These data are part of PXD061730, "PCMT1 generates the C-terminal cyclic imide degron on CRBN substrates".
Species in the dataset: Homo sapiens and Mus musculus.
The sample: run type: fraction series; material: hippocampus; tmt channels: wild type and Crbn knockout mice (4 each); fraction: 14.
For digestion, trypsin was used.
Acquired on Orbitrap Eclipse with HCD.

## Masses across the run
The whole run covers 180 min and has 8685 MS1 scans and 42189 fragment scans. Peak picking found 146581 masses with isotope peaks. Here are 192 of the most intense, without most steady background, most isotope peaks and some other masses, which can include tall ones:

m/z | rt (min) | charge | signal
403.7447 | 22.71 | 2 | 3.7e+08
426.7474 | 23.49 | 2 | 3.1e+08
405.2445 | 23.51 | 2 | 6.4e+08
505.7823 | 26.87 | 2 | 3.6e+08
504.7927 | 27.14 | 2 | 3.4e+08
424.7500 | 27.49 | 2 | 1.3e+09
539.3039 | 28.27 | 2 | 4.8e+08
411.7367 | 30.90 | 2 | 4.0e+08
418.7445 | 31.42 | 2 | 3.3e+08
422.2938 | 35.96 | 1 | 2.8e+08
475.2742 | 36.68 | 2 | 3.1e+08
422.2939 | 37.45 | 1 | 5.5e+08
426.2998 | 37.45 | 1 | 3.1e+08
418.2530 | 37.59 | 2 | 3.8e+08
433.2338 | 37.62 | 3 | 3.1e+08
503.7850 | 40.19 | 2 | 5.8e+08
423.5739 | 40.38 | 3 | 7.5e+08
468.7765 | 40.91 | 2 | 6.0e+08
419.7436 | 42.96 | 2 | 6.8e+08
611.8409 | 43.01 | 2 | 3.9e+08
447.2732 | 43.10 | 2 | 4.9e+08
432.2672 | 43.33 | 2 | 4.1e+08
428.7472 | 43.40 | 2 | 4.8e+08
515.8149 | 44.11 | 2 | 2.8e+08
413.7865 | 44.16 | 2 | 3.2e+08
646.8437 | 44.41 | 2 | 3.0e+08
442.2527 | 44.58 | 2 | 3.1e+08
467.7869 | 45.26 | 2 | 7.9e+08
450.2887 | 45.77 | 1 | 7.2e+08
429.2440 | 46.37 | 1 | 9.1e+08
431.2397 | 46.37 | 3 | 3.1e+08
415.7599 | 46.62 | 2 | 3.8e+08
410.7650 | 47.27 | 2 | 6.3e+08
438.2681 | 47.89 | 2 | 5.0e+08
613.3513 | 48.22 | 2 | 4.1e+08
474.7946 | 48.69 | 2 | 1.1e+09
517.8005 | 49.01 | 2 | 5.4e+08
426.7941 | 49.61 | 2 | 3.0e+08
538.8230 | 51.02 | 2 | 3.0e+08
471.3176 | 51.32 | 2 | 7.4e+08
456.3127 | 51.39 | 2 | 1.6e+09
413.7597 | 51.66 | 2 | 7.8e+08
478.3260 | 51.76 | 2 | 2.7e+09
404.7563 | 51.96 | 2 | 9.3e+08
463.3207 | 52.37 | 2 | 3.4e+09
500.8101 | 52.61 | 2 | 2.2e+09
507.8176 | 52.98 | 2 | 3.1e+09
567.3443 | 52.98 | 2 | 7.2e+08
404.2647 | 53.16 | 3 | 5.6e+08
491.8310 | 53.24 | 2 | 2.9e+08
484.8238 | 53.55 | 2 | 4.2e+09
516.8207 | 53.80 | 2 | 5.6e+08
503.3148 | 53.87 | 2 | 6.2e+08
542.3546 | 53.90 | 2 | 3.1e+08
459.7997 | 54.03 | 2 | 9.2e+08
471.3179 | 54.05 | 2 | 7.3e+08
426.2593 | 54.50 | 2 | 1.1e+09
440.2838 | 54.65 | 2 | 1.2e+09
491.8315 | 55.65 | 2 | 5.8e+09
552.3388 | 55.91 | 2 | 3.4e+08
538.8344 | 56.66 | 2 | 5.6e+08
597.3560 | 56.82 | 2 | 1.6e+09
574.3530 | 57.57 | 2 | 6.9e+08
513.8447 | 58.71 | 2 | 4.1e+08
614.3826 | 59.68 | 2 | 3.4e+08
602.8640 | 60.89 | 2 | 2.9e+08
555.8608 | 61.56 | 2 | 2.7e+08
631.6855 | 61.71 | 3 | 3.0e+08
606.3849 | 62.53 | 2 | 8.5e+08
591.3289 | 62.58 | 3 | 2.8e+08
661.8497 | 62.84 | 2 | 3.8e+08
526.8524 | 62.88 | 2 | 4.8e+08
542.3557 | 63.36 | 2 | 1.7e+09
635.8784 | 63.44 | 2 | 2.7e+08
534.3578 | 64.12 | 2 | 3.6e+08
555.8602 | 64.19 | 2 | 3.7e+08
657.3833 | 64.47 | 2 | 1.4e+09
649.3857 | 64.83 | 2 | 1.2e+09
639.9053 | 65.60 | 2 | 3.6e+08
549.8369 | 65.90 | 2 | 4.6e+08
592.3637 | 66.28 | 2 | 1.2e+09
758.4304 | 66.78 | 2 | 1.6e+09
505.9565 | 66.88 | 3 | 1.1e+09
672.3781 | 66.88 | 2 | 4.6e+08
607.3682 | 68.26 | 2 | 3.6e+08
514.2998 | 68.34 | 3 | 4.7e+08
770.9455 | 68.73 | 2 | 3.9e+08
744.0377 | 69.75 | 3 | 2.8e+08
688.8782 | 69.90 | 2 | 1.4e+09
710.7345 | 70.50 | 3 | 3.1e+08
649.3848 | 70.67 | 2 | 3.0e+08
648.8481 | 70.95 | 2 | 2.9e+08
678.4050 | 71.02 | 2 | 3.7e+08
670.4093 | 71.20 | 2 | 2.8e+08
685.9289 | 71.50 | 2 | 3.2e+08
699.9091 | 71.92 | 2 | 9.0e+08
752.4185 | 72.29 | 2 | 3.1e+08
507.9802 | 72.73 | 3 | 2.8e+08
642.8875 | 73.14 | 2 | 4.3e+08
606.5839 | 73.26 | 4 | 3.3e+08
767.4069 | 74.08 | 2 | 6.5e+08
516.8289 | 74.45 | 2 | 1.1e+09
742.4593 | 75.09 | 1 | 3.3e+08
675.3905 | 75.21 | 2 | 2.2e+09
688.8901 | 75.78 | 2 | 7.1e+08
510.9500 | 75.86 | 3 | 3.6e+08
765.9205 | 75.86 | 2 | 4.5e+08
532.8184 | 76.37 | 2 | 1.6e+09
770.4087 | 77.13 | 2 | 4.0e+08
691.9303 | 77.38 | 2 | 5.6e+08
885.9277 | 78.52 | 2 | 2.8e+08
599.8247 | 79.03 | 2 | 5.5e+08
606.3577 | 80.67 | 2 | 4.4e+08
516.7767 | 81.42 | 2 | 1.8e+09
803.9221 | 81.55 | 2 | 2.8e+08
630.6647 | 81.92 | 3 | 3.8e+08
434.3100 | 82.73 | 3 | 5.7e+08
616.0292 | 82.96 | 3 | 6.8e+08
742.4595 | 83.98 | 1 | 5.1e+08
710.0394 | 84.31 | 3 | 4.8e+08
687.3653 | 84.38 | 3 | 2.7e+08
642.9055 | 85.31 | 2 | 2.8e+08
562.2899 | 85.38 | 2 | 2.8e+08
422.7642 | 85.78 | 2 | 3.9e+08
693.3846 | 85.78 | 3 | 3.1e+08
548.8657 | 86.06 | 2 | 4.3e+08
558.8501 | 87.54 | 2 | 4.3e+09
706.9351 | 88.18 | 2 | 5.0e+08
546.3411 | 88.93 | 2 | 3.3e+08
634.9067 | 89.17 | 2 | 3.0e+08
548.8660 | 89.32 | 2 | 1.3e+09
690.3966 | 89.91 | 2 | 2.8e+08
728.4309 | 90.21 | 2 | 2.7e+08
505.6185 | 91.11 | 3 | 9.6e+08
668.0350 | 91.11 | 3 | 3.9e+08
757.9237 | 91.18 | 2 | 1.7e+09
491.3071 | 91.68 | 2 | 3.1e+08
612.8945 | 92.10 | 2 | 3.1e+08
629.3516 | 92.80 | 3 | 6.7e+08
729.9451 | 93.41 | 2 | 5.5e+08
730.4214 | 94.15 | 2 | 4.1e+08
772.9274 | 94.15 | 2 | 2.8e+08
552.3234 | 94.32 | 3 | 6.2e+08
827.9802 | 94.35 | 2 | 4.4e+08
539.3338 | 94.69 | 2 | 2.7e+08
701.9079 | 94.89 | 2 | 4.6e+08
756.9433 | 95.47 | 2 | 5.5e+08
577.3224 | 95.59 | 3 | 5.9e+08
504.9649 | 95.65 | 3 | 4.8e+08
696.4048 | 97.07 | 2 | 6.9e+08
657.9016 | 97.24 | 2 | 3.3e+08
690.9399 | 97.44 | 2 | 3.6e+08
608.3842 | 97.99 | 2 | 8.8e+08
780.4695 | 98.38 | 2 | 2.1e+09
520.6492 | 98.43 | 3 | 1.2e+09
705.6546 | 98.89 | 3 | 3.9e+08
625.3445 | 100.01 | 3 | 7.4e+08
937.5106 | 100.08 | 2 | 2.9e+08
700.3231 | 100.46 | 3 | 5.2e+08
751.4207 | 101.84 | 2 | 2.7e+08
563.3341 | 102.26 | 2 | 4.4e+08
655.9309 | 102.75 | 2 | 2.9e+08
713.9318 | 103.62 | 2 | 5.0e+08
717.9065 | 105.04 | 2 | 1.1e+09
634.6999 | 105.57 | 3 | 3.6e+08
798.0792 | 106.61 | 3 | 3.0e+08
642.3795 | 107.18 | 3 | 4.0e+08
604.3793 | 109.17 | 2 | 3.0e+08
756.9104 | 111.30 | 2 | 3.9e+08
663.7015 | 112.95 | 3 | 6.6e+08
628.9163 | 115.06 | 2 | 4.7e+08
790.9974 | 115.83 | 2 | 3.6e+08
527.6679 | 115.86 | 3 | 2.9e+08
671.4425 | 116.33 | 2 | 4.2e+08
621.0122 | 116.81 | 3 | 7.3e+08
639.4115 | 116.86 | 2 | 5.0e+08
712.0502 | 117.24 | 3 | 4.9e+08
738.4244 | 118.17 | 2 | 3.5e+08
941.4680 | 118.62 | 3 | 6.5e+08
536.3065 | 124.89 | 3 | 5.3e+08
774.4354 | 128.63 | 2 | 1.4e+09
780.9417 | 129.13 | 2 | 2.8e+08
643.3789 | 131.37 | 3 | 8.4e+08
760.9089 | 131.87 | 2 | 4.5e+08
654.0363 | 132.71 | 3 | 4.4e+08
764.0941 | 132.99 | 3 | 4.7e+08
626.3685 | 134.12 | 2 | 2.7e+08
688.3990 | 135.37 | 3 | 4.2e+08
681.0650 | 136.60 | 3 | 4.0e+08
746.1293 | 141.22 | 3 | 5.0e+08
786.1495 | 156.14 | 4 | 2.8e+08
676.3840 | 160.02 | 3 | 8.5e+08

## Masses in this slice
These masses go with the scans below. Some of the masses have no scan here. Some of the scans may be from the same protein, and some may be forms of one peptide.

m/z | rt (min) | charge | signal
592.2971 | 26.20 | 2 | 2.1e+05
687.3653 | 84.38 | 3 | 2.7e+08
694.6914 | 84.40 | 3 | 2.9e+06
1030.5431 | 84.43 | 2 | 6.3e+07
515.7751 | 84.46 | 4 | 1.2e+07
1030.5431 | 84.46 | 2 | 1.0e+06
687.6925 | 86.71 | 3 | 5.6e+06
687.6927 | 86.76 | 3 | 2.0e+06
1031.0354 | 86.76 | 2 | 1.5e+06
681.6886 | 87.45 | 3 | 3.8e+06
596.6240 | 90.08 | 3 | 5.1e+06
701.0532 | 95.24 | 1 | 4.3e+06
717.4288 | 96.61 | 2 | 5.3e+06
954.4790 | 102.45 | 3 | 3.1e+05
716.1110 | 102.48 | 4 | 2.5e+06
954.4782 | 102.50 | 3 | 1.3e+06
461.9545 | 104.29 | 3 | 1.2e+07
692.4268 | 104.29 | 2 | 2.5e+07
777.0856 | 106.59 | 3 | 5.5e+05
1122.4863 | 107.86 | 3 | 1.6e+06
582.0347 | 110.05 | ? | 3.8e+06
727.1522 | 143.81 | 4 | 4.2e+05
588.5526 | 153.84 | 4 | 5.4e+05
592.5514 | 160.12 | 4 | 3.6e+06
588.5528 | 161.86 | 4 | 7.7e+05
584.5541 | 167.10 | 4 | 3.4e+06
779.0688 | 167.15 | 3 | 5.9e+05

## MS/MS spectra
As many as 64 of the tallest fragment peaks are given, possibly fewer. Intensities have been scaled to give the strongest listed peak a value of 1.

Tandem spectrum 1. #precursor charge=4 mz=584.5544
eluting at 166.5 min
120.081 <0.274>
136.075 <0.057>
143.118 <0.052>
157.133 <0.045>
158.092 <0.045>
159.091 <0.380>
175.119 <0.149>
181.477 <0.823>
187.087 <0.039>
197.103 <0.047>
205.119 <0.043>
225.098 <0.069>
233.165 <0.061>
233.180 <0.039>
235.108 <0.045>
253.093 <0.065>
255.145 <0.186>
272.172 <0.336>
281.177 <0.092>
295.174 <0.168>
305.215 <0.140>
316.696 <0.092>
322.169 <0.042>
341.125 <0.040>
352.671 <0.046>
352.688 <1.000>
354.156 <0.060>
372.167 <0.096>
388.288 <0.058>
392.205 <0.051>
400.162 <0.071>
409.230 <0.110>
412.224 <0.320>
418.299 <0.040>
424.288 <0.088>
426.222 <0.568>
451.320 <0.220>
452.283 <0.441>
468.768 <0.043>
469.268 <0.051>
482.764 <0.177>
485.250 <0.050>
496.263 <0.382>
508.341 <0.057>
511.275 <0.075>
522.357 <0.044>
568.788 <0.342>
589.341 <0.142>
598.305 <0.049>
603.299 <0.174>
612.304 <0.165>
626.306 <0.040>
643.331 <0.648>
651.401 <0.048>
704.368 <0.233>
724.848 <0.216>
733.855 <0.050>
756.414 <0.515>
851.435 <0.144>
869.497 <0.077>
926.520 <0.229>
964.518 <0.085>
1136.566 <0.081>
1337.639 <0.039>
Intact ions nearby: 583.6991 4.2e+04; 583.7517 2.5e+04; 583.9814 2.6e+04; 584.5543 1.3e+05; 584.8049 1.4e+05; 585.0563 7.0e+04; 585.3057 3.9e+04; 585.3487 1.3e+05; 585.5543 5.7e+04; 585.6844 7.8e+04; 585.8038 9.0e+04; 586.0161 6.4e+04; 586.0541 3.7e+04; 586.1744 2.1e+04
Annotated peaks: 120.081 (F immonium), 158.092 (y1-NH3), 159.091 (W immonium), 175.119 (y1), 197.103 (internal-SH-CO), 205.119 (y3++), 225.098 (internal-SH), 235.108 (internal-FS), 253.093 (internal-HD), 255.145 (y2-NH3), 272.172 (y2), 295.174 (b2++), 305.215 (cleaved tag), 322.169 (y5++), 352.688 (b3++), 354.156 (internal-FSH-H2O), 372.167 (internal-FSH), 392.205 (y3-NH3), 400.162 (internal-HDF), 409.230 (y3), 424.288 (a1), 426.222 (b4++), 452.283 (b1), 482.764 (b5++), 485.250 (internal-LFSH), 496.263 (y4), 511.275 (b6++), 568.788 (b7++), 589.341 (b2), 603.299 (b8-H2O++), 612.304 (b8++), 626.306 (y5-NH3), 643.331 (y5), 704.368 (b3), 724.848 (b10-H2O++), 733.855 (b10++), 756.414 (y6), 851.435 (b4), 869.497 (y7), 926.520 (y8), 964.518 (b5), 1136.566 (b7)
Proposed sequence: (tmtpro)-FHDFLGDSWGILFSHPR (confidence 99%)

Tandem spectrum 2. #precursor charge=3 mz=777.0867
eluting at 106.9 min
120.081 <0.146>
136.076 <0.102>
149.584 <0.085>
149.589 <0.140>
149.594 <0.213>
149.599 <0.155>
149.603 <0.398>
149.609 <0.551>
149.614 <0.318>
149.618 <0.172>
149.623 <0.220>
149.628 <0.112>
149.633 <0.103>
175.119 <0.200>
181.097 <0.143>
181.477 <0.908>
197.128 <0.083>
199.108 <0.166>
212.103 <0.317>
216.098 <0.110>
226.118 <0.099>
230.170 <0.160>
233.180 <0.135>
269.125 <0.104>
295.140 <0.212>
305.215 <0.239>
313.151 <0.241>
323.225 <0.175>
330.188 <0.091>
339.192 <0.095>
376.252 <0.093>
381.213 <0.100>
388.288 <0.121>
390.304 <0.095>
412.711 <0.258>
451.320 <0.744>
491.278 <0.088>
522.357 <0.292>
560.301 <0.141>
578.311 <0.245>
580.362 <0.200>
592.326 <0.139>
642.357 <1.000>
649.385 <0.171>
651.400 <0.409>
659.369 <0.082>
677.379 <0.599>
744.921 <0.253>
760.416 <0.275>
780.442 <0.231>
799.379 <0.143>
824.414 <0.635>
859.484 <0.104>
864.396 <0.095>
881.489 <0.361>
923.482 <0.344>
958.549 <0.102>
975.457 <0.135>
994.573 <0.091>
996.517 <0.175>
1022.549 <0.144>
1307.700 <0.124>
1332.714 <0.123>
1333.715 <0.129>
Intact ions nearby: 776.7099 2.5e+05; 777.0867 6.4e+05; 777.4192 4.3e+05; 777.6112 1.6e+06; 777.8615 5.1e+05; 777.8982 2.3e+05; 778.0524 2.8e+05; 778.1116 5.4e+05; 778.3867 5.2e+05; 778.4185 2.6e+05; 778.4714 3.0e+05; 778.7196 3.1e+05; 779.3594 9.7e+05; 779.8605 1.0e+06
Annotated peaks: 305.215 (cleaved tag), 451.320 (y1), 491.278 (b2), 522.357 (y2), 560.301 (b3-H2O), 578.311 (b3), 649.385 (a4), 651.400 (y3), 659.369 (b4-H2O), 677.379 (b4), 760.416 (b5-CH4SO), 780.442 (y4), 824.414 (b5), 859.484 (b6-CH4SO), 923.482 (b6), 958.549 (b7-CH4SO), 996.517 (y6), 1022.549 (b7), 1307.700 (y9)
Proposed sequence: (tmtpro)-GESVM(ox)VVPTLSEEEAK(tmtpro) (confidence 99%)

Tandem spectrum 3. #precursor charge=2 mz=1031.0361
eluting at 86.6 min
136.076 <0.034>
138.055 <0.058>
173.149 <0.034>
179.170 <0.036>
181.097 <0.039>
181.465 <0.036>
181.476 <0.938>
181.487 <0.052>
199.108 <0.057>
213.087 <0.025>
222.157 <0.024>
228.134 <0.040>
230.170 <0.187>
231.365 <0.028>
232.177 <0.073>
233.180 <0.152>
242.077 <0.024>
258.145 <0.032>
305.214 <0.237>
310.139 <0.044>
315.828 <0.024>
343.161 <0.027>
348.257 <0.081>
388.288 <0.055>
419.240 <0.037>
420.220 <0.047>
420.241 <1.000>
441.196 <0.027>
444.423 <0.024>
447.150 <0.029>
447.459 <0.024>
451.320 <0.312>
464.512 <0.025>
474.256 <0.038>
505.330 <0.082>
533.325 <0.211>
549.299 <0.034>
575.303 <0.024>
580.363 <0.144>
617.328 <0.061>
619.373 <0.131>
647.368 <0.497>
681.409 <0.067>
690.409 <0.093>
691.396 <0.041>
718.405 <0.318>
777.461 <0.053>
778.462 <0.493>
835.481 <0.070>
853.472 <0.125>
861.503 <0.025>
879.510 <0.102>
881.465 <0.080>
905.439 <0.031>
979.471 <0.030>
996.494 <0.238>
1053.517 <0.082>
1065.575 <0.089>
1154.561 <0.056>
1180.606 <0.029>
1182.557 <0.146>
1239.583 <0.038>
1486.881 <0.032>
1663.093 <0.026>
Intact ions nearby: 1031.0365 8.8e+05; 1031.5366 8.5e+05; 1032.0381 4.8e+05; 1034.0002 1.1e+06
Annotated peaks: 136.076 (Y immonium), 181.097 (internal-TP-H2O), 199.108 (internal-TP), 228.134 (internal-IN), 305.214 (cleaved tag), 420.241 (b1), 451.320 (y1), 505.330 (a2), 533.325 (b2), 580.363 (y2), 619.373 (a3), 647.368 (b3), 681.409 (y3), 690.409 (a4), 718.405 (b4), 778.462 (y4), 853.472 (a5), 861.503 (y5-H2O), 879.510 (y5), 881.465 (b5), 979.471 (b6-NH3), 996.494 (b6), 1053.517 (b7), 1065.575 (y7), 1154.561 (a8), 1180.606 (y8), 1182.557 (b8)
Proposed sequence: (tmtpro)-DINAYN(deam)GETPTEK(tmtpro) (confidence 99%)

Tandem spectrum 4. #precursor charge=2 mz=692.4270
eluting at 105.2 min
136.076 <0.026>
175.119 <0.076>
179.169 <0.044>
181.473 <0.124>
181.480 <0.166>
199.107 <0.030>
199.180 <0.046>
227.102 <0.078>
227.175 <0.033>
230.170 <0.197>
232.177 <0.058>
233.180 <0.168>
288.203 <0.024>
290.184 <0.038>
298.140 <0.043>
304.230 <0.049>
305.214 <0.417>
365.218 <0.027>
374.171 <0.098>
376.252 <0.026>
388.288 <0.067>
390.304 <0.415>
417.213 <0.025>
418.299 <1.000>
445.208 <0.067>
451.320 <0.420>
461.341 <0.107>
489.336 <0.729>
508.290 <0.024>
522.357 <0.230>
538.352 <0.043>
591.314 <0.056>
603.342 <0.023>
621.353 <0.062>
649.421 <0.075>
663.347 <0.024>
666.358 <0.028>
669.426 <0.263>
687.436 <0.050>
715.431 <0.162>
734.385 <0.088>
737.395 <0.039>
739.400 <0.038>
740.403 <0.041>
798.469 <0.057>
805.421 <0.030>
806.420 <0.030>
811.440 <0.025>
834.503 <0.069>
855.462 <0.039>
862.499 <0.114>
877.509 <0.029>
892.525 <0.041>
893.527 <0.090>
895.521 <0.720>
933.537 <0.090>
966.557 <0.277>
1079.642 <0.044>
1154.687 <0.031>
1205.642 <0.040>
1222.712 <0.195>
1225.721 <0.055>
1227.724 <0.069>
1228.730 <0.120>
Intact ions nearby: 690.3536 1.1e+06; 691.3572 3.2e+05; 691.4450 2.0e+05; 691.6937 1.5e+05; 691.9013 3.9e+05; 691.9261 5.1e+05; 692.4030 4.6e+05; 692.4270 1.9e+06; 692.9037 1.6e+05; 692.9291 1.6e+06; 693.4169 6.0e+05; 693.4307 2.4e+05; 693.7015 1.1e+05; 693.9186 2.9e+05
Annotated peaks: 199.107 (internal-PE-CO), 227.102 (internal-PE), 298.140 (internal-APE), 305.214 (cleaved tag), 374.171 (internal-PEF), 390.304 (a1), 418.299 (b1), 445.208 (internal-APEF), 451.320 (y1), 461.341 (a2), 489.336 (b2), 522.357 (y2), 669.426 (y3), 687.436 (a4), 715.431 (b4), 798.469 (y4), 834.503 (a5), 862.499 (b5), 877.509 (y5-H2O), 895.521 (y5), 933.537 (b6), 966.557 (y6)
Proposed sequence: (tmtpro)-LAPEFAK(tmtpro) (confidence 99%)

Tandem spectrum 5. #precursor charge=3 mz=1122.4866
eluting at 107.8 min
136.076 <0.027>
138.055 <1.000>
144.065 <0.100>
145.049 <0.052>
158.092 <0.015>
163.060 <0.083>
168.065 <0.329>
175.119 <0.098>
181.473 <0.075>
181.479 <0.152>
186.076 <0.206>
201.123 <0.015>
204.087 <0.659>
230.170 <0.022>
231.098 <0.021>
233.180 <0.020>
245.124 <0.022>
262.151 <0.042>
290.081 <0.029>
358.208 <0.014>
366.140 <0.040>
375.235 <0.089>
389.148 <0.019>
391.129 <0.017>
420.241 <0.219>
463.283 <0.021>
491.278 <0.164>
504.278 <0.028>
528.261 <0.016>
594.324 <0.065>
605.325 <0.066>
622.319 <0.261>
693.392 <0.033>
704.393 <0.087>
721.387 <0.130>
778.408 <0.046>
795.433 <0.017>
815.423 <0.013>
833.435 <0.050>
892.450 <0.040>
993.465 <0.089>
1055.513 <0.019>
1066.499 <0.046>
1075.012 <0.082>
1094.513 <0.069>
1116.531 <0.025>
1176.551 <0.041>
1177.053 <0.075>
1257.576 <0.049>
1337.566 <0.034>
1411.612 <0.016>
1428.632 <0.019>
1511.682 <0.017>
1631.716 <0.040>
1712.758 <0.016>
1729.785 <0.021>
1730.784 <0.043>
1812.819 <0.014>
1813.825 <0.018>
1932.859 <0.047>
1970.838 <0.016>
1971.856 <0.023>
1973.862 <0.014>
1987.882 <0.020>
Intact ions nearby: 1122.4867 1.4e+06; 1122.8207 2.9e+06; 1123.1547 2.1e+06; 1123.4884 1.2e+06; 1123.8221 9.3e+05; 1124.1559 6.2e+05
Annotated peaks: 136.076 (Y immonium), 138.055 (oxonium HexNAc fragment), 144.065 (oxonium HexNAc fragment), 158.092 (y1-NH3), 168.065 (oxonium HexNAc-2H2O), 175.119 (y1), 186.076 (oxonium HexNAc-H2O), 201.123 (internal-VT), 204.087 (oxonium HexNAc), 231.098 (internal-TE), 245.124 (y2-NH3), 262.151 (y2), 290.081 (internal-C(cam)E), 358.208 (y3-NH3), 366.140 (oxonium HexHexNAc), 375.235 (y3), 389.148 (internal-C(cam)EV), 391.129 (internal-TC(cam)E), 420.241 (b1), 463.283 (a2), 491.278 (b2), 504.278 (y4), 594.324 (a3), 605.325 (y5), 622.319 (b3), 693.392 (a4), 704.393 (y6), 721.387 (b4), 778.408 (b5), 815.423 (y7-H2O), 833.435 (y7), 892.450 (b6), 993.465 (y8), 1055.513 (b7), 1075.012 (Y0++), 1094.513 (y9), 1176.551 (Y1++), 1177.053 (Y1++ M+1), 1257.576 (y10), 1411.612 (y12-NH3), 1428.632 (y12), 1712.758 (y15-NH3), 1729.785 (y15), 1730.784 (y15 M+1)
Proposed sequence: (tmtpro)-DAMVGN(HexNAc2Hex5)YTC(cam)EVTELSR (confidence 90%)

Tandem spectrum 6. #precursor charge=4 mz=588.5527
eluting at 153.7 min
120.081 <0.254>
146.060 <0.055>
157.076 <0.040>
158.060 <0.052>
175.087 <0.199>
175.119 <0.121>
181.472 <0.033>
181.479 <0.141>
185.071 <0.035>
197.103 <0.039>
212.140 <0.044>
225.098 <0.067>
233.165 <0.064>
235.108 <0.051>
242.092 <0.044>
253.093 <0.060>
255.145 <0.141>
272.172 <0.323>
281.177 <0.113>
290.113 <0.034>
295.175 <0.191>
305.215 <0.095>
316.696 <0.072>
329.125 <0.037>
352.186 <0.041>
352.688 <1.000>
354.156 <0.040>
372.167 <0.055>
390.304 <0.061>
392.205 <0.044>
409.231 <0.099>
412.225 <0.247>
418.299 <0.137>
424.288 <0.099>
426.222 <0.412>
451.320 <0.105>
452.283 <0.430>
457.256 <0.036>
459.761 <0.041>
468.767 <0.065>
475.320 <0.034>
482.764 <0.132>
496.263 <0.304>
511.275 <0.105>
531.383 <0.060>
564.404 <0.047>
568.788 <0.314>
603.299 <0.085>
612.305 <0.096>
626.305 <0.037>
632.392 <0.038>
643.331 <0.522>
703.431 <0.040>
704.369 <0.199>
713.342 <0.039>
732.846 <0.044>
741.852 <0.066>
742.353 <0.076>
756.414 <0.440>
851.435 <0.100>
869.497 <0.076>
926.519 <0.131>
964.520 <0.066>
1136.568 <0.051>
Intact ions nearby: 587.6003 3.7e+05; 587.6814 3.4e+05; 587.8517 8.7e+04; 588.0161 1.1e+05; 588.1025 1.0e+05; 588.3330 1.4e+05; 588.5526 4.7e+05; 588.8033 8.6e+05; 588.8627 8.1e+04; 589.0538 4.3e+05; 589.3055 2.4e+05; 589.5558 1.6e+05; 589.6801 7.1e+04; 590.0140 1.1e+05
Against scan 1, the neutral mass is about 15.99 Da heavier. Shared peaks include scan 1's y1, y2, y3, y4, y5, y6, y7 and y8. Shifted by that mass, divided by the ion's charge: scan 1's b10++ to 741.852.
Annotated peaks: 120.081 (F immonium), 175.119 (y1), 197.103 (internal-SH-CO), 225.098 (internal-SH), 235.108 (internal-FS), 253.093 (internal-HD), 255.145 (y2-NH3), 272.172 (y2), 290.113 (internal-SW(ox)), 295.175 (b2++), 305.215 (cleaved tag), 352.688 (b3++), 354.156 (internal-FSH-H2O), 372.167 (internal-FSH), 392.205 (y3-NH3), 409.231 (y3), 424.288 (a1), 426.222 (b4++), 452.283 (b1), 482.764 (b5++), 496.263 (y4), 511.275 (b6++), 568.788 (b7++), 603.299 (b8-H2O++), 612.305 (b8++), 626.305 (y5-NH3), 643.331 (y5), 704.369 (b3), 713.342 (b9++), 732.846 (b10-H2O++), 741.852 (b10++), 742.353 (b10++ M+1), 756.414 (y6), 851.435 (b4), 869.497 (y7), 926.519 (y8), 964.520 (b5), 1136.568 (b7)
Proposed sequence: (tmtpro)-FHDFLGDSW(ox)GILFSHPR (confidence 90%)

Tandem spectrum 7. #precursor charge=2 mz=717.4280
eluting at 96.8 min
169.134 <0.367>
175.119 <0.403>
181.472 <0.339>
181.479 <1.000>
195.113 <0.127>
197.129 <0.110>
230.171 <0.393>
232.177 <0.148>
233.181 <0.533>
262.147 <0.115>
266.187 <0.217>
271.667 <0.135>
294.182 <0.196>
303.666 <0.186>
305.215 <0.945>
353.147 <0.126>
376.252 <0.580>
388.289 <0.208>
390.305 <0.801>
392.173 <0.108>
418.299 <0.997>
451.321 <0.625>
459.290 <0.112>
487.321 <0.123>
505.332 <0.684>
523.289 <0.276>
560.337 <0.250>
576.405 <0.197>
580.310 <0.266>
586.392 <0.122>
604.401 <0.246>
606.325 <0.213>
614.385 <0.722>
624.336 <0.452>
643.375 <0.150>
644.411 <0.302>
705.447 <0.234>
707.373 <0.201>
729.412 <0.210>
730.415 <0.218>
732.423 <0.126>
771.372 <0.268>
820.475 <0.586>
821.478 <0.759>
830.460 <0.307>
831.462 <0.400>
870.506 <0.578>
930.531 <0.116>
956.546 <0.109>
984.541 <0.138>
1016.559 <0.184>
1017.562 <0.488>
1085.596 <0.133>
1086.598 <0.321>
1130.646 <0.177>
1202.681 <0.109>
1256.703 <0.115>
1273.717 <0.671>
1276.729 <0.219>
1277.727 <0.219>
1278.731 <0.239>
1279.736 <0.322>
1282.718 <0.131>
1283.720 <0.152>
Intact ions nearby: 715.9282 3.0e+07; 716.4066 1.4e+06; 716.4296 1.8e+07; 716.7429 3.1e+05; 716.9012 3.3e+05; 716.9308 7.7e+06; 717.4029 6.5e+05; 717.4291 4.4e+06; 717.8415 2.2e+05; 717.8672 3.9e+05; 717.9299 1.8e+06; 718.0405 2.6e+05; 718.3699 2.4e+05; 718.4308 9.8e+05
Annotated peaks: 305.215 (cleaved tag), 390.305 (a1), 418.299 (b1), 451.321 (y1), 487.321 (b2-H2O), 505.332 (b2), 576.405 (a3), 586.392 (b3-H2O), 604.401 (b3), 614.385 (y2), 705.447 (b4), 729.412 (y3), 820.475 (b5), 830.460 (y4), 1016.559 (y6)
Proposed sequence: (tmtpro)-ISVTDYK(tmtpro) (confidence 99%)

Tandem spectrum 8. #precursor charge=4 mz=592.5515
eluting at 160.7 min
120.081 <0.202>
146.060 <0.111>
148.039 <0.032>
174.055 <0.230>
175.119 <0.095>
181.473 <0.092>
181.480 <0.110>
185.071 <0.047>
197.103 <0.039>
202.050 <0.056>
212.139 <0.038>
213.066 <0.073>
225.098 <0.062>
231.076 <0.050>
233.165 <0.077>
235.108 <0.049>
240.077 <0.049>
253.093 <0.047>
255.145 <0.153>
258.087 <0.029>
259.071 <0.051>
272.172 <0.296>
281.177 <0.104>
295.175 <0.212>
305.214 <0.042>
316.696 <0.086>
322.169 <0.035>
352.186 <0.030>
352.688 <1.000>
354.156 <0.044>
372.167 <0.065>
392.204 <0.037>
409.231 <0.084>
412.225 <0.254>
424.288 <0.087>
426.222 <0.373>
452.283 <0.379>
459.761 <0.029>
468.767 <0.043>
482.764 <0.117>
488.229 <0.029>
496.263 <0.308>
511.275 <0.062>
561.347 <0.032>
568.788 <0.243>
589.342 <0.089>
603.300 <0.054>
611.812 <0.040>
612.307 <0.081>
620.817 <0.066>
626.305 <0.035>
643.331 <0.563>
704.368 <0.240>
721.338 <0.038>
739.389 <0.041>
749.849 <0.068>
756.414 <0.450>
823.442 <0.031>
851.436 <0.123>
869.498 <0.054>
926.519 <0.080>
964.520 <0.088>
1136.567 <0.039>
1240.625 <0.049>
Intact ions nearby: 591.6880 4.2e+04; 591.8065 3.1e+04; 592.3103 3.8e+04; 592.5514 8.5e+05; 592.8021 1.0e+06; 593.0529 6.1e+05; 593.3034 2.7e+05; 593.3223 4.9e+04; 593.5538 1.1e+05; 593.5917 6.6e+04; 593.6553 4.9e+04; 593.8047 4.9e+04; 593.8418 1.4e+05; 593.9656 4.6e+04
Against scan 1, the neutral mass is about 31.99 Da heavier. Recurring here: that scan's y2, y3, y4, y5, y5++, y6, y7 and y8. Shifted by that mass, divided by the ion's charge: scan 1's b10++ to 749.849.
Annotated peaks: 120.081 (F immonium), 175.119 (y1), 197.103 (internal-SH-CO), 225.098 (internal-SH), 235.108 (internal-FS), 253.093 (internal-HD), 255.145 (y2-NH3), 272.172 (y2), 295.175 (b2++), 305.214 (cleaved tag), 322.169 (y5++), 352.688 (b3++), 354.156 (internal-FSH-H2O), 372.167 (internal-FSH), 392.204 (y3-NH3), 409.231 (y3), 424.288 (a1), 426.222 (b4++), 452.283 (b1), 482.764 (b5++), 496.263 (y4), 511.275 (b6++), 561.347 (a2), 568.788 (b7++), 589.342 (b2), 603.300 (b8-H2O++), 612.307 (b8++), 626.305 (y5-NH3), 643.331 (y5), 704.368 (b3), 721.338 (b9++), 739.389 (y6-NH3), 749.849 (b10++), 756.414 (y6), 823.442 (a4), 851.436 (b4), 869.498 (y7), 926.519 (y8), 964.520 (b5), 1136.567 (b7)
Proposed sequence: (tmtpro)-FHDFLGDSW(diox)GILFSHPR (confidence 90%)

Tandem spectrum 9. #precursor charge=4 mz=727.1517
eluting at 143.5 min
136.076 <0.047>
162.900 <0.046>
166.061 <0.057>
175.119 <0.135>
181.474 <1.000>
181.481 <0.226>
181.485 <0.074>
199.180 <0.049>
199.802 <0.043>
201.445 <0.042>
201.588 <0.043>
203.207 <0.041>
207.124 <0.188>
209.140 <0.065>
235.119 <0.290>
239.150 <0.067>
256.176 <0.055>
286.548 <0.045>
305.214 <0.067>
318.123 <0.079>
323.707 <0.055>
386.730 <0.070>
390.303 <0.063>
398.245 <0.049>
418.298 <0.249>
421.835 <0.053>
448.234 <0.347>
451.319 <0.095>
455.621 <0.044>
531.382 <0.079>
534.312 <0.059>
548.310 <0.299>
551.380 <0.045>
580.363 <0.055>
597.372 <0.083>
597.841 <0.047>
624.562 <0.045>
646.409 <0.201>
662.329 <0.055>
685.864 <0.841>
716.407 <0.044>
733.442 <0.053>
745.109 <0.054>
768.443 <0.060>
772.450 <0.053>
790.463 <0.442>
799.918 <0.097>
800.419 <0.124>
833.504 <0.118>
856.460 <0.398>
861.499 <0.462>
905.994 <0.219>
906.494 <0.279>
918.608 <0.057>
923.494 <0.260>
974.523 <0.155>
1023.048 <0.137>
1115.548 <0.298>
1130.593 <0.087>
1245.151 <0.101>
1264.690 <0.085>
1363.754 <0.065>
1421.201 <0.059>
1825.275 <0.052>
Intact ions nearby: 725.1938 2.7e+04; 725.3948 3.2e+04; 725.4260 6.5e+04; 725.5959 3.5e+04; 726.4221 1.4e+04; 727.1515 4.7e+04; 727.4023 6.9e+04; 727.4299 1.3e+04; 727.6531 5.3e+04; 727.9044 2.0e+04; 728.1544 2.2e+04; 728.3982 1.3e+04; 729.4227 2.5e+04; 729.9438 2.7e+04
Annotated peaks: 175.119 (y1), 207.124 (internal-PH-CO), 235.119 (internal-PH), 256.176 (internal-VR), 305.214 (cleaved tag), 318.123 (y2-NH3), 390.303 (a1), 418.298 (b1), 448.234 (y3), 531.382 (b2), 548.310 (b8++), 597.841 (b9++), 646.409 (b3), 662.329 (y5), 685.864 (y11++), 733.442 (b4), 768.443 (b12++), 772.450 (b5-H2O), 790.463 (b5), 799.918 (y13++), 800.419 (y13++ M+1), 833.504 (a6), 856.460 (y14++), 861.499 (b6), 905.994 (y15++), 906.494 (y15++ M+1), 974.523 (y16++), 1023.048 (y17++), 1115.548 (y9), 1130.593 (y20++)
Proposed sequence: (tmtpro)-LLDSGAPHVLLDVRPQVEVDIC(cam)R (confidence 99%)

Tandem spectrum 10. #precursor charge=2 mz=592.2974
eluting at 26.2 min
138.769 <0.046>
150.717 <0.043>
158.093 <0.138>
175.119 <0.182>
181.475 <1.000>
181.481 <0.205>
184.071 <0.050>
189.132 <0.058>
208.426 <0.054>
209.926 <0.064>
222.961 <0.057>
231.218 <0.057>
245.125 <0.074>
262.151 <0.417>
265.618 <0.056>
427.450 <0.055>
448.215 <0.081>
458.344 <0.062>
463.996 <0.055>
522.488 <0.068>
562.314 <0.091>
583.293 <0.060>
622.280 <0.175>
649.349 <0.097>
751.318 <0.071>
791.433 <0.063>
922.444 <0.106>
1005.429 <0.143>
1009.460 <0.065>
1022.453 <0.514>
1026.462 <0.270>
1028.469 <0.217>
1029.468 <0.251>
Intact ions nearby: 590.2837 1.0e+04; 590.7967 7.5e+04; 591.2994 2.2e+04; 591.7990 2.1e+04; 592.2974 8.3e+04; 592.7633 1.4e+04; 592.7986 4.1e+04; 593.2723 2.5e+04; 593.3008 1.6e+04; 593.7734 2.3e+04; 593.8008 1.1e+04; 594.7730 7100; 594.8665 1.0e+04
Annotated peaks: 158.093 (y1-NH3), 175.119 (y1), 245.125 (y2-NH3), 262.151 (y2), 448.215 (y4), 562.314 (b2), 583.293 (precursor-H2O++), 622.280 (y6), 649.349 (b3), 751.318 (y7), 922.444 (b6)
Proposed sequence: (tmtpro)-QESSGESR (confidence 99%)

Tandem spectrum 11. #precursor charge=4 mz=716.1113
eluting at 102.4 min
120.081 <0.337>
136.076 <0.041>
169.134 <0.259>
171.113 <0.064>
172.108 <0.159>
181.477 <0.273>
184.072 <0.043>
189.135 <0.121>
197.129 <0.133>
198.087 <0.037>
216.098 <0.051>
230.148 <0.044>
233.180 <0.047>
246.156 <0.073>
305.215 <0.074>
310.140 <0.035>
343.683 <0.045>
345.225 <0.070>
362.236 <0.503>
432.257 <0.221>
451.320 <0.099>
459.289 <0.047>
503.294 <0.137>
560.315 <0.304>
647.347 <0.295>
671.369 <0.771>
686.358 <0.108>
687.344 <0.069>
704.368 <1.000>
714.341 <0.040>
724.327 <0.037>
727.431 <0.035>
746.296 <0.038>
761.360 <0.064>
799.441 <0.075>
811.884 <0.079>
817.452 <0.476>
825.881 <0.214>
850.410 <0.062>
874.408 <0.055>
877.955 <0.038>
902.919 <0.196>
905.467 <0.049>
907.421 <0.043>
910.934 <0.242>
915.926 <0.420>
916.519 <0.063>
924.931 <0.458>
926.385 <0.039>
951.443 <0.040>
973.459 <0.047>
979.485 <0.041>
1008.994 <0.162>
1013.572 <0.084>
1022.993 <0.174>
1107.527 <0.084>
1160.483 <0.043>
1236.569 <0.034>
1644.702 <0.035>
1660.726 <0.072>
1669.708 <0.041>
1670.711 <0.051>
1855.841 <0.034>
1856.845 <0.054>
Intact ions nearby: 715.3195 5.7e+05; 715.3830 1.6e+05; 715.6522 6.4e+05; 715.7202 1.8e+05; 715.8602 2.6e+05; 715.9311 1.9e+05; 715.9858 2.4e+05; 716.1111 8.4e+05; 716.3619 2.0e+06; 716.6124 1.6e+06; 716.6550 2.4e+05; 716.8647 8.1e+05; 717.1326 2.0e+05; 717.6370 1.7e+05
Annotated peaks: 120.081 (F immonium), 169.134 (internal-PV-CO), 171.113 (internal-LG), 172.108 (y1-NH3), 189.135 (y1), 197.129 (internal-PV), 198.087 (internal-SGA-H2O), 216.098 (internal-SGA), 246.156 (y2), 305.215 (cleaved tag), 310.140 (internal-PPD), 343.683 (y8-H2O++), 345.225 (y3), 362.236 (b1), 432.257 (y4), 459.289 (b2), 503.294 (y5), 560.315 (y6), 647.347 (y7), 671.369 (b4), 686.358 (y8-H2O), 687.344 (y8-NH3), 704.368 (y8), 761.360 (b11++), 799.441 (y9-H2O), 817.452 (y9), 825.881 (b12++), 874.408 (b13++), 877.955 (y17++), 905.467 (b6), 915.926 (b14-H2O++), 916.519 (y10), 924.931 (b14++), 973.459 (b15++), 1013.572 (y11), 1022.993 (b16++), 1107.527 (b8), 1236.569 (b9)
Proposed sequence: (tmtpro)-GPPDFSSDEEREPTPVLGSGASVGR(me) (confidence 90%)

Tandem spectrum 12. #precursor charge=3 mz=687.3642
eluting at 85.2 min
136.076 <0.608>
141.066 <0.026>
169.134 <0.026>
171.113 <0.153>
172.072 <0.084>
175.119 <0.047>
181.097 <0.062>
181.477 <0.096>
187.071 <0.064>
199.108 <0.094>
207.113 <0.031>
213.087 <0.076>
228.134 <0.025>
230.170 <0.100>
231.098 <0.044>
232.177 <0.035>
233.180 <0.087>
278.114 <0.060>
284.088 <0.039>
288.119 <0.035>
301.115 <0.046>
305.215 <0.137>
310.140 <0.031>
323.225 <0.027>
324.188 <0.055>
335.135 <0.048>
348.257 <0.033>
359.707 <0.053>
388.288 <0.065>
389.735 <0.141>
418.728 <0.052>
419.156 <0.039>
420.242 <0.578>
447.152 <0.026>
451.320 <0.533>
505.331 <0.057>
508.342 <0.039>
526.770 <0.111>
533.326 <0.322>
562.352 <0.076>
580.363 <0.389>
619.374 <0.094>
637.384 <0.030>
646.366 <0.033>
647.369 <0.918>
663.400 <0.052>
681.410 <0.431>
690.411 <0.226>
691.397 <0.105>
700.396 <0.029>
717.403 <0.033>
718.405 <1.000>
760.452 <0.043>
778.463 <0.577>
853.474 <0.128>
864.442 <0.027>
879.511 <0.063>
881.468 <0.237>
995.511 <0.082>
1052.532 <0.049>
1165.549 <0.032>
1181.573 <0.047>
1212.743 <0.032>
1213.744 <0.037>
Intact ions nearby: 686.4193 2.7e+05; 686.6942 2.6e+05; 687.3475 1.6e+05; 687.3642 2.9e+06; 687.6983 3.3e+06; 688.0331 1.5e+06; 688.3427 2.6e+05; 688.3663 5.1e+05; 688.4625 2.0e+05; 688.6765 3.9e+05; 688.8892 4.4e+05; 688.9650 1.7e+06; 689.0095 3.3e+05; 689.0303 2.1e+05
Compared with scan 3, the neutral mass is about 0.99 Da lighter. The peaks in common include that scan's b3, b4, b5, y1, y2, y3, y4 and y5. Shifted by that mass: that scan's b6 to 995.511, b7 to 1052.532, b8 to 1181.573.
Annotated peaks: 136.076 (Y immonium), 171.113 (internal-TP-CO), 172.072 (internal-NG), 181.097 (internal-TP-H2O), 187.071 (internal-GE), 199.108 (internal-TP), 213.087 (internal-ET-H2O), 228.134 (internal-IN), 231.098 (internal-ET), 278.114 (internal-YN), 288.119 (internal-GET), 301.115 (internal-NGE), 305.215 (cleaved tag), 335.135 (internal-YNG), 389.735 (y4++), 420.242 (b1), 451.320 (y1), 505.331 (a2), 533.326 (b2), 562.352 (y2-H2O), 580.363 (y2), 619.374 (a3), 647.369 (b3), 663.400 (y3-H2O), 681.410 (y3), 690.411 (a4), 700.396 (b4-H2O), 718.405 (b4), 760.452 (y4-H2O), 778.463 (y4), 853.474 (a5), 864.442 (b5-NH3), 879.511 (y5), 881.468 (b5), 995.511 (b6), 1052.532 (b7), 1181.573 (b8)
Proposed sequence: (tmtpro)-DINAYNGETPTEK(tmtpro) (confidence 99%)

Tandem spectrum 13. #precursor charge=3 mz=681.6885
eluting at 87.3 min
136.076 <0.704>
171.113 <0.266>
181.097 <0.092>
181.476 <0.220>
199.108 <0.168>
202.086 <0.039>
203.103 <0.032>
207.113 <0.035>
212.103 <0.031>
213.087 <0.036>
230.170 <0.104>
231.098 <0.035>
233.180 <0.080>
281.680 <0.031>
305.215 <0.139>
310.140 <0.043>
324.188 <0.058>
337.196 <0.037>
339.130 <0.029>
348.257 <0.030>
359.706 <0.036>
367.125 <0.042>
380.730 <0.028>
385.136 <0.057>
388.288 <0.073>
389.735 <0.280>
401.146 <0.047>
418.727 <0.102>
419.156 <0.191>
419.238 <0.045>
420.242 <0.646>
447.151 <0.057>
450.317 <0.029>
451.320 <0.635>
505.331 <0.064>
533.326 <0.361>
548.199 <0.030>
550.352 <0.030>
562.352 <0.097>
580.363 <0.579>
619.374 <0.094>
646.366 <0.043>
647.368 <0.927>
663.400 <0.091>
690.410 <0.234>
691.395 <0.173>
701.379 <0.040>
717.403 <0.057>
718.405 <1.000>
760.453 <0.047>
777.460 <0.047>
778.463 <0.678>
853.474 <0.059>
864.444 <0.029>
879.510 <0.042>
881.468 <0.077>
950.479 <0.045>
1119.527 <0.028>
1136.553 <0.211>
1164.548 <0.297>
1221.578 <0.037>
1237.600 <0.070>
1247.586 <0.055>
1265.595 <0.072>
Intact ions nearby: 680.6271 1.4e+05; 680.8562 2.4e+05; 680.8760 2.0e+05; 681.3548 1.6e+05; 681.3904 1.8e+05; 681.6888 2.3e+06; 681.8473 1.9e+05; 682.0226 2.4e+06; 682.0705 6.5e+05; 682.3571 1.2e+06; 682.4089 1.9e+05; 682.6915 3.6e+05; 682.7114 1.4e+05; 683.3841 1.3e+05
Against scan 12, the neutral mass is about 17.03 Da lighter. Recurring here: scan 12's b3, b4, b5, y1, y2, y4, y4++ and y5. Shifted by that mass: scan 12's b8 to 1164.548.
Annotated peaks: 136.076 (Y immonium), 171.113 (internal-TP-CO), 181.097 (internal-TP-H2O), 199.108 (internal-TP), 203.103 (internal-ET-CO), 213.087 (internal-ET-H2O), 231.098 (internal-ET), 281.680 (y2-H2O++), 305.215 (cleaved tag), 380.730 (y4-H2O++), 385.136 (internal-N(-nh3)GET), 389.735 (y4++), 420.242 (b1), 447.151 (internal-YN(-nh3)GE), 451.320 (y1), 505.331 (a2), 533.326 (b2), 562.352 (y2-H2O), 580.363 (y2), 619.374 (a3), 647.368 (b3), 663.400 (y3-H2O), 690.410 (a4), 701.379 (b4-NH3), 718.405 (b4), 760.453 (y4-H2O), 778.463 (y4), 853.474 (a5), 864.444 (b5-NH3), 879.510 (y5), 881.468 (b5), 1136.553 (a8), 1164.548 (b8), 1237.600 (a9), 1247.586 (b9-H2O), 1265.595 (b9)
Proposed sequence: (tmtpro)-DINAYN(-nh3)GETPTEK(tmtpro) (confidence 70%)

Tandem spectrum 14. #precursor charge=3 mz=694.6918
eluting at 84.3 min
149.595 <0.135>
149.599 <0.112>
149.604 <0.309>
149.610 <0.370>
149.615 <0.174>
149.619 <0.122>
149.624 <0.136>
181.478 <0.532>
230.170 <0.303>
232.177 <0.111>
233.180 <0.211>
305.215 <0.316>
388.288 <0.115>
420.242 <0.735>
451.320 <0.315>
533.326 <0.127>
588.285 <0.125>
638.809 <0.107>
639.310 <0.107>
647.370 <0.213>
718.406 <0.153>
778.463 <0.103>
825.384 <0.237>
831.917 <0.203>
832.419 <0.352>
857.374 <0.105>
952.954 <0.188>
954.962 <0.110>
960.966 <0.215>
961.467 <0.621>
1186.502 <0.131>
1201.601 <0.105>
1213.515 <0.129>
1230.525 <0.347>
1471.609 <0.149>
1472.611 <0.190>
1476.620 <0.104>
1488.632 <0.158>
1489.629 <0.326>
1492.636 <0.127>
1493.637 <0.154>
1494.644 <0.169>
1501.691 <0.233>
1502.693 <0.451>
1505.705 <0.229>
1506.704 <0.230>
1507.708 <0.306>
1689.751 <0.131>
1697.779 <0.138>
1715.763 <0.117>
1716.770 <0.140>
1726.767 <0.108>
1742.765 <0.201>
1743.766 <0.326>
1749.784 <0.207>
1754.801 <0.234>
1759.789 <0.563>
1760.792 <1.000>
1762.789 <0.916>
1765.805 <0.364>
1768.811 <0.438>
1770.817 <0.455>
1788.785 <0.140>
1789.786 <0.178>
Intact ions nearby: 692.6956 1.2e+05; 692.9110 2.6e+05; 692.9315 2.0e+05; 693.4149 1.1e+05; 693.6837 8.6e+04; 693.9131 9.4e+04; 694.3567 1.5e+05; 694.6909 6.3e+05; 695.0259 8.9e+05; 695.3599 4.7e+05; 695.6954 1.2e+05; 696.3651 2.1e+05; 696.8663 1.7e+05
Annotated peaks: 305.215 (cleaved tag), 420.242 (b1), 451.320 (y1), 533.326 (b2), 647.370 (b3), 718.406 (b4), 778.463 (y4), 831.917 (y12++), 832.419 (y12++ M+1), 1201.601 (y8), 1502.693 (b11)
Proposed sequence: (tmtpro)-DINAYNGETPTEK(tmtpro) plus a sodium ion in place of a proton (+21.982 Da), site not determined (confidence 40%)

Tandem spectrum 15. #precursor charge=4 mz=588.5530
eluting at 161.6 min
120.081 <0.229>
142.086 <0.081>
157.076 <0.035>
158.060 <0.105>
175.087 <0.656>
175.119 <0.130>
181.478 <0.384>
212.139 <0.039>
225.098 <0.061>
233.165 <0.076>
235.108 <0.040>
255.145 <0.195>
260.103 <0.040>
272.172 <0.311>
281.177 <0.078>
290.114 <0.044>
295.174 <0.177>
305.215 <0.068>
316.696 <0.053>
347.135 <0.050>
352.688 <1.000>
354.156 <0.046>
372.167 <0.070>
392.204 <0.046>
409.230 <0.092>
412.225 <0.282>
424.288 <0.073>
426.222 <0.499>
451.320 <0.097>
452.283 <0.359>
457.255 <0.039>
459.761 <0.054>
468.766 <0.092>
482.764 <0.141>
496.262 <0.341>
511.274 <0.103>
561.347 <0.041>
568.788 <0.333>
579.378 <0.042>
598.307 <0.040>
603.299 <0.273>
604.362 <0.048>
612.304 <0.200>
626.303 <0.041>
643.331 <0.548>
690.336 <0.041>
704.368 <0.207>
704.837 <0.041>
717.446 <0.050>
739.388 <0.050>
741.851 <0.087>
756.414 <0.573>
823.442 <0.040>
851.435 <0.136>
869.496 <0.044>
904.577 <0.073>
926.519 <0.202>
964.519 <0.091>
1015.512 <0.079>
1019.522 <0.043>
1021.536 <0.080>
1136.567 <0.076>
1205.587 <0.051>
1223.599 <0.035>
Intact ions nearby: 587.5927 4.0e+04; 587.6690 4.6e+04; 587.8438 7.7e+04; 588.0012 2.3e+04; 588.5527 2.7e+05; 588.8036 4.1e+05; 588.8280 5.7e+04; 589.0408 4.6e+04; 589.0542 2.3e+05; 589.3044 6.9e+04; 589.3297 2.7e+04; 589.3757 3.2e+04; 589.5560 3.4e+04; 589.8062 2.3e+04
The same precursor as scan 6, but 8 min later. Shared peaks include that scan's y1, y2, y3, y4, y5, y6, y7 and y8.
Annotated peaks: 120.081 (F immonium), 175.119 (y1), 225.098 (internal-SH), 235.108 (internal-FS), 255.145 (y2-NH3), 260.103 (internal-W(ox)G), 272.172 (y2), 290.114 (internal-SW(ox)), 295.174 (b2++), 305.215 (cleaved tag), 347.135 (internal-SW(ox)G), 352.688 (b3++), 354.156 (internal-FSH-H2O), 372.167 (internal-FSH), 392.204 (y3-NH3), 409.230 (y3), 424.288 (a1), 426.222 (b4++), 452.283 (b1), 482.764 (b5++), 496.262 (y4), 511.274 (b6++), 561.347 (a2), 568.788 (b7++), 603.299 (b8-H2O++), 612.304 (b8++), 626.303 (y5-NH3), 643.331 (y5), 704.368 (b3), 739.388 (y6-NH3), 741.851 (b10++), 756.414 (y6), 823.442 (a4), 851.435 (b4), 869.496 (y7), 926.519 (y8), 964.519 (b5), 1021.536 (b6), 1136.567 (b7), 1205.587 (b8-H2O), 1223.599 (b8)
Proposed sequence: (tmtpro)-FHDFLGDSW(ox)GILFSHPR (confidence 90%)

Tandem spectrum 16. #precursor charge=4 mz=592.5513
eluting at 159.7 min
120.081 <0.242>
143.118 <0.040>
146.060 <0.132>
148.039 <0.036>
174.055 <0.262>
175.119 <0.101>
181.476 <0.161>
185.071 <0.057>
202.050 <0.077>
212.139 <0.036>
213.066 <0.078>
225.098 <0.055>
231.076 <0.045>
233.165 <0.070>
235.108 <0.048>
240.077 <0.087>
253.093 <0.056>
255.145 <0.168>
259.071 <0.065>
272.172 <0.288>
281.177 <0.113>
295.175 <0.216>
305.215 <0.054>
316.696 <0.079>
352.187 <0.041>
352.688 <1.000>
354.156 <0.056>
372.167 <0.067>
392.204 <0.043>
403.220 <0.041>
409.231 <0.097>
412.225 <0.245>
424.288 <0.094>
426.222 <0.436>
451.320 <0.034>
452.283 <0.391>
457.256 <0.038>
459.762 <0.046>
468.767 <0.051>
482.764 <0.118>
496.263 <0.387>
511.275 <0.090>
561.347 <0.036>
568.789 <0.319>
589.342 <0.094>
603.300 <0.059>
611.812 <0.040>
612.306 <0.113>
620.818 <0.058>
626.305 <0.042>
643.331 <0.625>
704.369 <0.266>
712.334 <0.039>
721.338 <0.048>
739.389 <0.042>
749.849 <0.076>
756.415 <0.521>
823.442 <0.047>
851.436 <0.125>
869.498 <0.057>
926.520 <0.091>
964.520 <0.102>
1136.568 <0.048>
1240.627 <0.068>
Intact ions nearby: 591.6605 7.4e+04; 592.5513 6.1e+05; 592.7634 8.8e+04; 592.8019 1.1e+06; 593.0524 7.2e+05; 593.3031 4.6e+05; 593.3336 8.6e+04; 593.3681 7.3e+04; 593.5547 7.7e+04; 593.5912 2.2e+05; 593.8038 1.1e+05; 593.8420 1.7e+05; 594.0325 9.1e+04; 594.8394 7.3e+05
The same precursor as scan 8. Shared peaks include scan 8's y1, y2, y3, y4, y5, y6, y7 and y8.
Annotated peaks: 120.081 (F immonium), 175.119 (y1), 225.098 (internal-SH), 235.108 (internal-FS), 253.093 (internal-HD), 255.145 (y2-NH3), 272.172 (y2), 295.175 (b2++), 305.215 (cleaved tag), 352.688 (b3++), 354.156 (internal-FSH-H2O), 372.167 (internal-FSH), 392.204 (y3-NH3), 409.231 (y3), 424.288 (a1), 426.222 (b4++), 452.283 (b1), 482.764 (b5++), 496.263 (y4), 511.275 (b6++), 561.347 (a2), 568.789 (b7++), 589.342 (b2), 603.300 (b8-H2O++), 612.306 (b8++), 626.305 (y5-NH3), 643.331 (y5), 704.369 (b3), 712.334 (b9-H2O++), 721.338 (b9++), 739.389 (y6-NH3), 749.849 (b10++), 756.415 (y6), 823.442 (a4), 851.436 (b4), 869.498 (y7), 926.520 (y8), 964.520 (b5), 1136.568 (b7)
Proposed sequence: (tmtpro)-FHDFLGDSW(diox)GILFSHPR (confidence 90%)

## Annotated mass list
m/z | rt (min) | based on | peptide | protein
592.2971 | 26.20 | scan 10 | (tmtpro)-QESSGESR | Eif3c
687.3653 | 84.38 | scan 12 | (tmtpro)-DINAYNGETPTEK(tmtpro) | Prdx6
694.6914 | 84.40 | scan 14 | (tmtpro)-DINAYNGETPTEK(tmtpro) and a sodium ion in place of a proton (+21.982 Da), position not fixed by the fragments (only a guess) | Prdx6, if the peptide is right
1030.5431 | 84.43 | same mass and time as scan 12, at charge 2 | (tmtpro)-DINAYNGETPTEK(tmtpro) | Prdx6
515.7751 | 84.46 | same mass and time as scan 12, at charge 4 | (tmtpro)-DINAYNGETPTEK(tmtpro) | Prdx6
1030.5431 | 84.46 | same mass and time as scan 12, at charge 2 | (tmtpro)-DINAYNGETPTEK(tmtpro) | Prdx6
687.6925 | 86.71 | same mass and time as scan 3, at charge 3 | (tmtpro)-DINAYN(deam)GETPTEK(tmtpro) | Prdx6
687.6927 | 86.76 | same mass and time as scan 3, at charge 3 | (tmtpro)-DINAYN(deam)GETPTEK(tmtpro) | Prdx6
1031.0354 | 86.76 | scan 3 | (tmtpro)-DINAYN(deam)GETPTEK(tmtpro) | Prdx6
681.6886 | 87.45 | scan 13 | (tmtpro)-DINAYN(-nh3)GETPTEK(tmtpro) (uncertain) | Prdx6, if the peptide is right
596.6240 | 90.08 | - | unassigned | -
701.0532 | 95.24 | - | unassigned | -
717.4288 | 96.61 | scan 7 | (tmtpro)-ISVTDYK(tmtpro) | Mocs3
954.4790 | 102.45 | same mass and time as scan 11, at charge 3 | (tmtpro)-GPPDFSSDEEREPTPVLGSGASVGR(me) | Tmpo
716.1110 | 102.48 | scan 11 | (tmtpro)-GPPDFSSDEEREPTPVLGSGASVGR(me) | Tmpo
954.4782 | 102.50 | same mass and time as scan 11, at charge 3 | (tmtpro)-GPPDFSSDEEREPTPVLGSGASVGR(me) | Tmpo
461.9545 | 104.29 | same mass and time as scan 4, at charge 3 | (tmtpro)-LAPEFAK(tmtpro) | Prdx6
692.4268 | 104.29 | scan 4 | (tmtpro)-LAPEFAK(tmtpro) | Prdx6
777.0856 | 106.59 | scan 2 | (tmtpro)-GESVM(ox)VVPTLSEEEAK(tmtpro) | Prdx6
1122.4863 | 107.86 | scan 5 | (tmtpro)-DAMVGN(HexNAc2Hex5)YTC(cam)EVTELSR | Cd47
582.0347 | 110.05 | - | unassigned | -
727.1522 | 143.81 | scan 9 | (tmtpro)-LLDSGAPHVLLDVRPQVEVDIC(cam)R | Mocs3
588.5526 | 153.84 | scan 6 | (tmtpro)-FHDFLGDSW(ox)GILFSHPR | Prdx6
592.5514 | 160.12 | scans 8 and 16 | (tmtpro)-FHDFLGDSW(diox)GILFSHPR | Prdx6
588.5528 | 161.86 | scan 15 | (tmtpro)-FHDFLGDSW(ox)GILFSHPR | Prdx6
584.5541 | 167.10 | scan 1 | (tmtpro)-FHDFLGDSWGILFSHPR | Prdx6
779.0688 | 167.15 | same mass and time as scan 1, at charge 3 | (tmtpro)-FHDFLGDSWGILFSHPR | Prdx6

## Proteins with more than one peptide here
- Scans 1, 2, 3, 4, 6, 8, 12, 15 and 16: 4 peptides of Peroxiredoxin-6 (Prdx6, O08709). These scans cover residues 25-41, 57-63, 85-97 and 184-199 of its 224 residues. Scans 13 and 14 may belong here too.
- Scans 7 and 9: 2 peptides of Adenylyltransferase and sulfurtransferase MOCS3 (Mocs3, A2BDX3). These scans cover residues 336-342 and 344-366 of its 460 residues.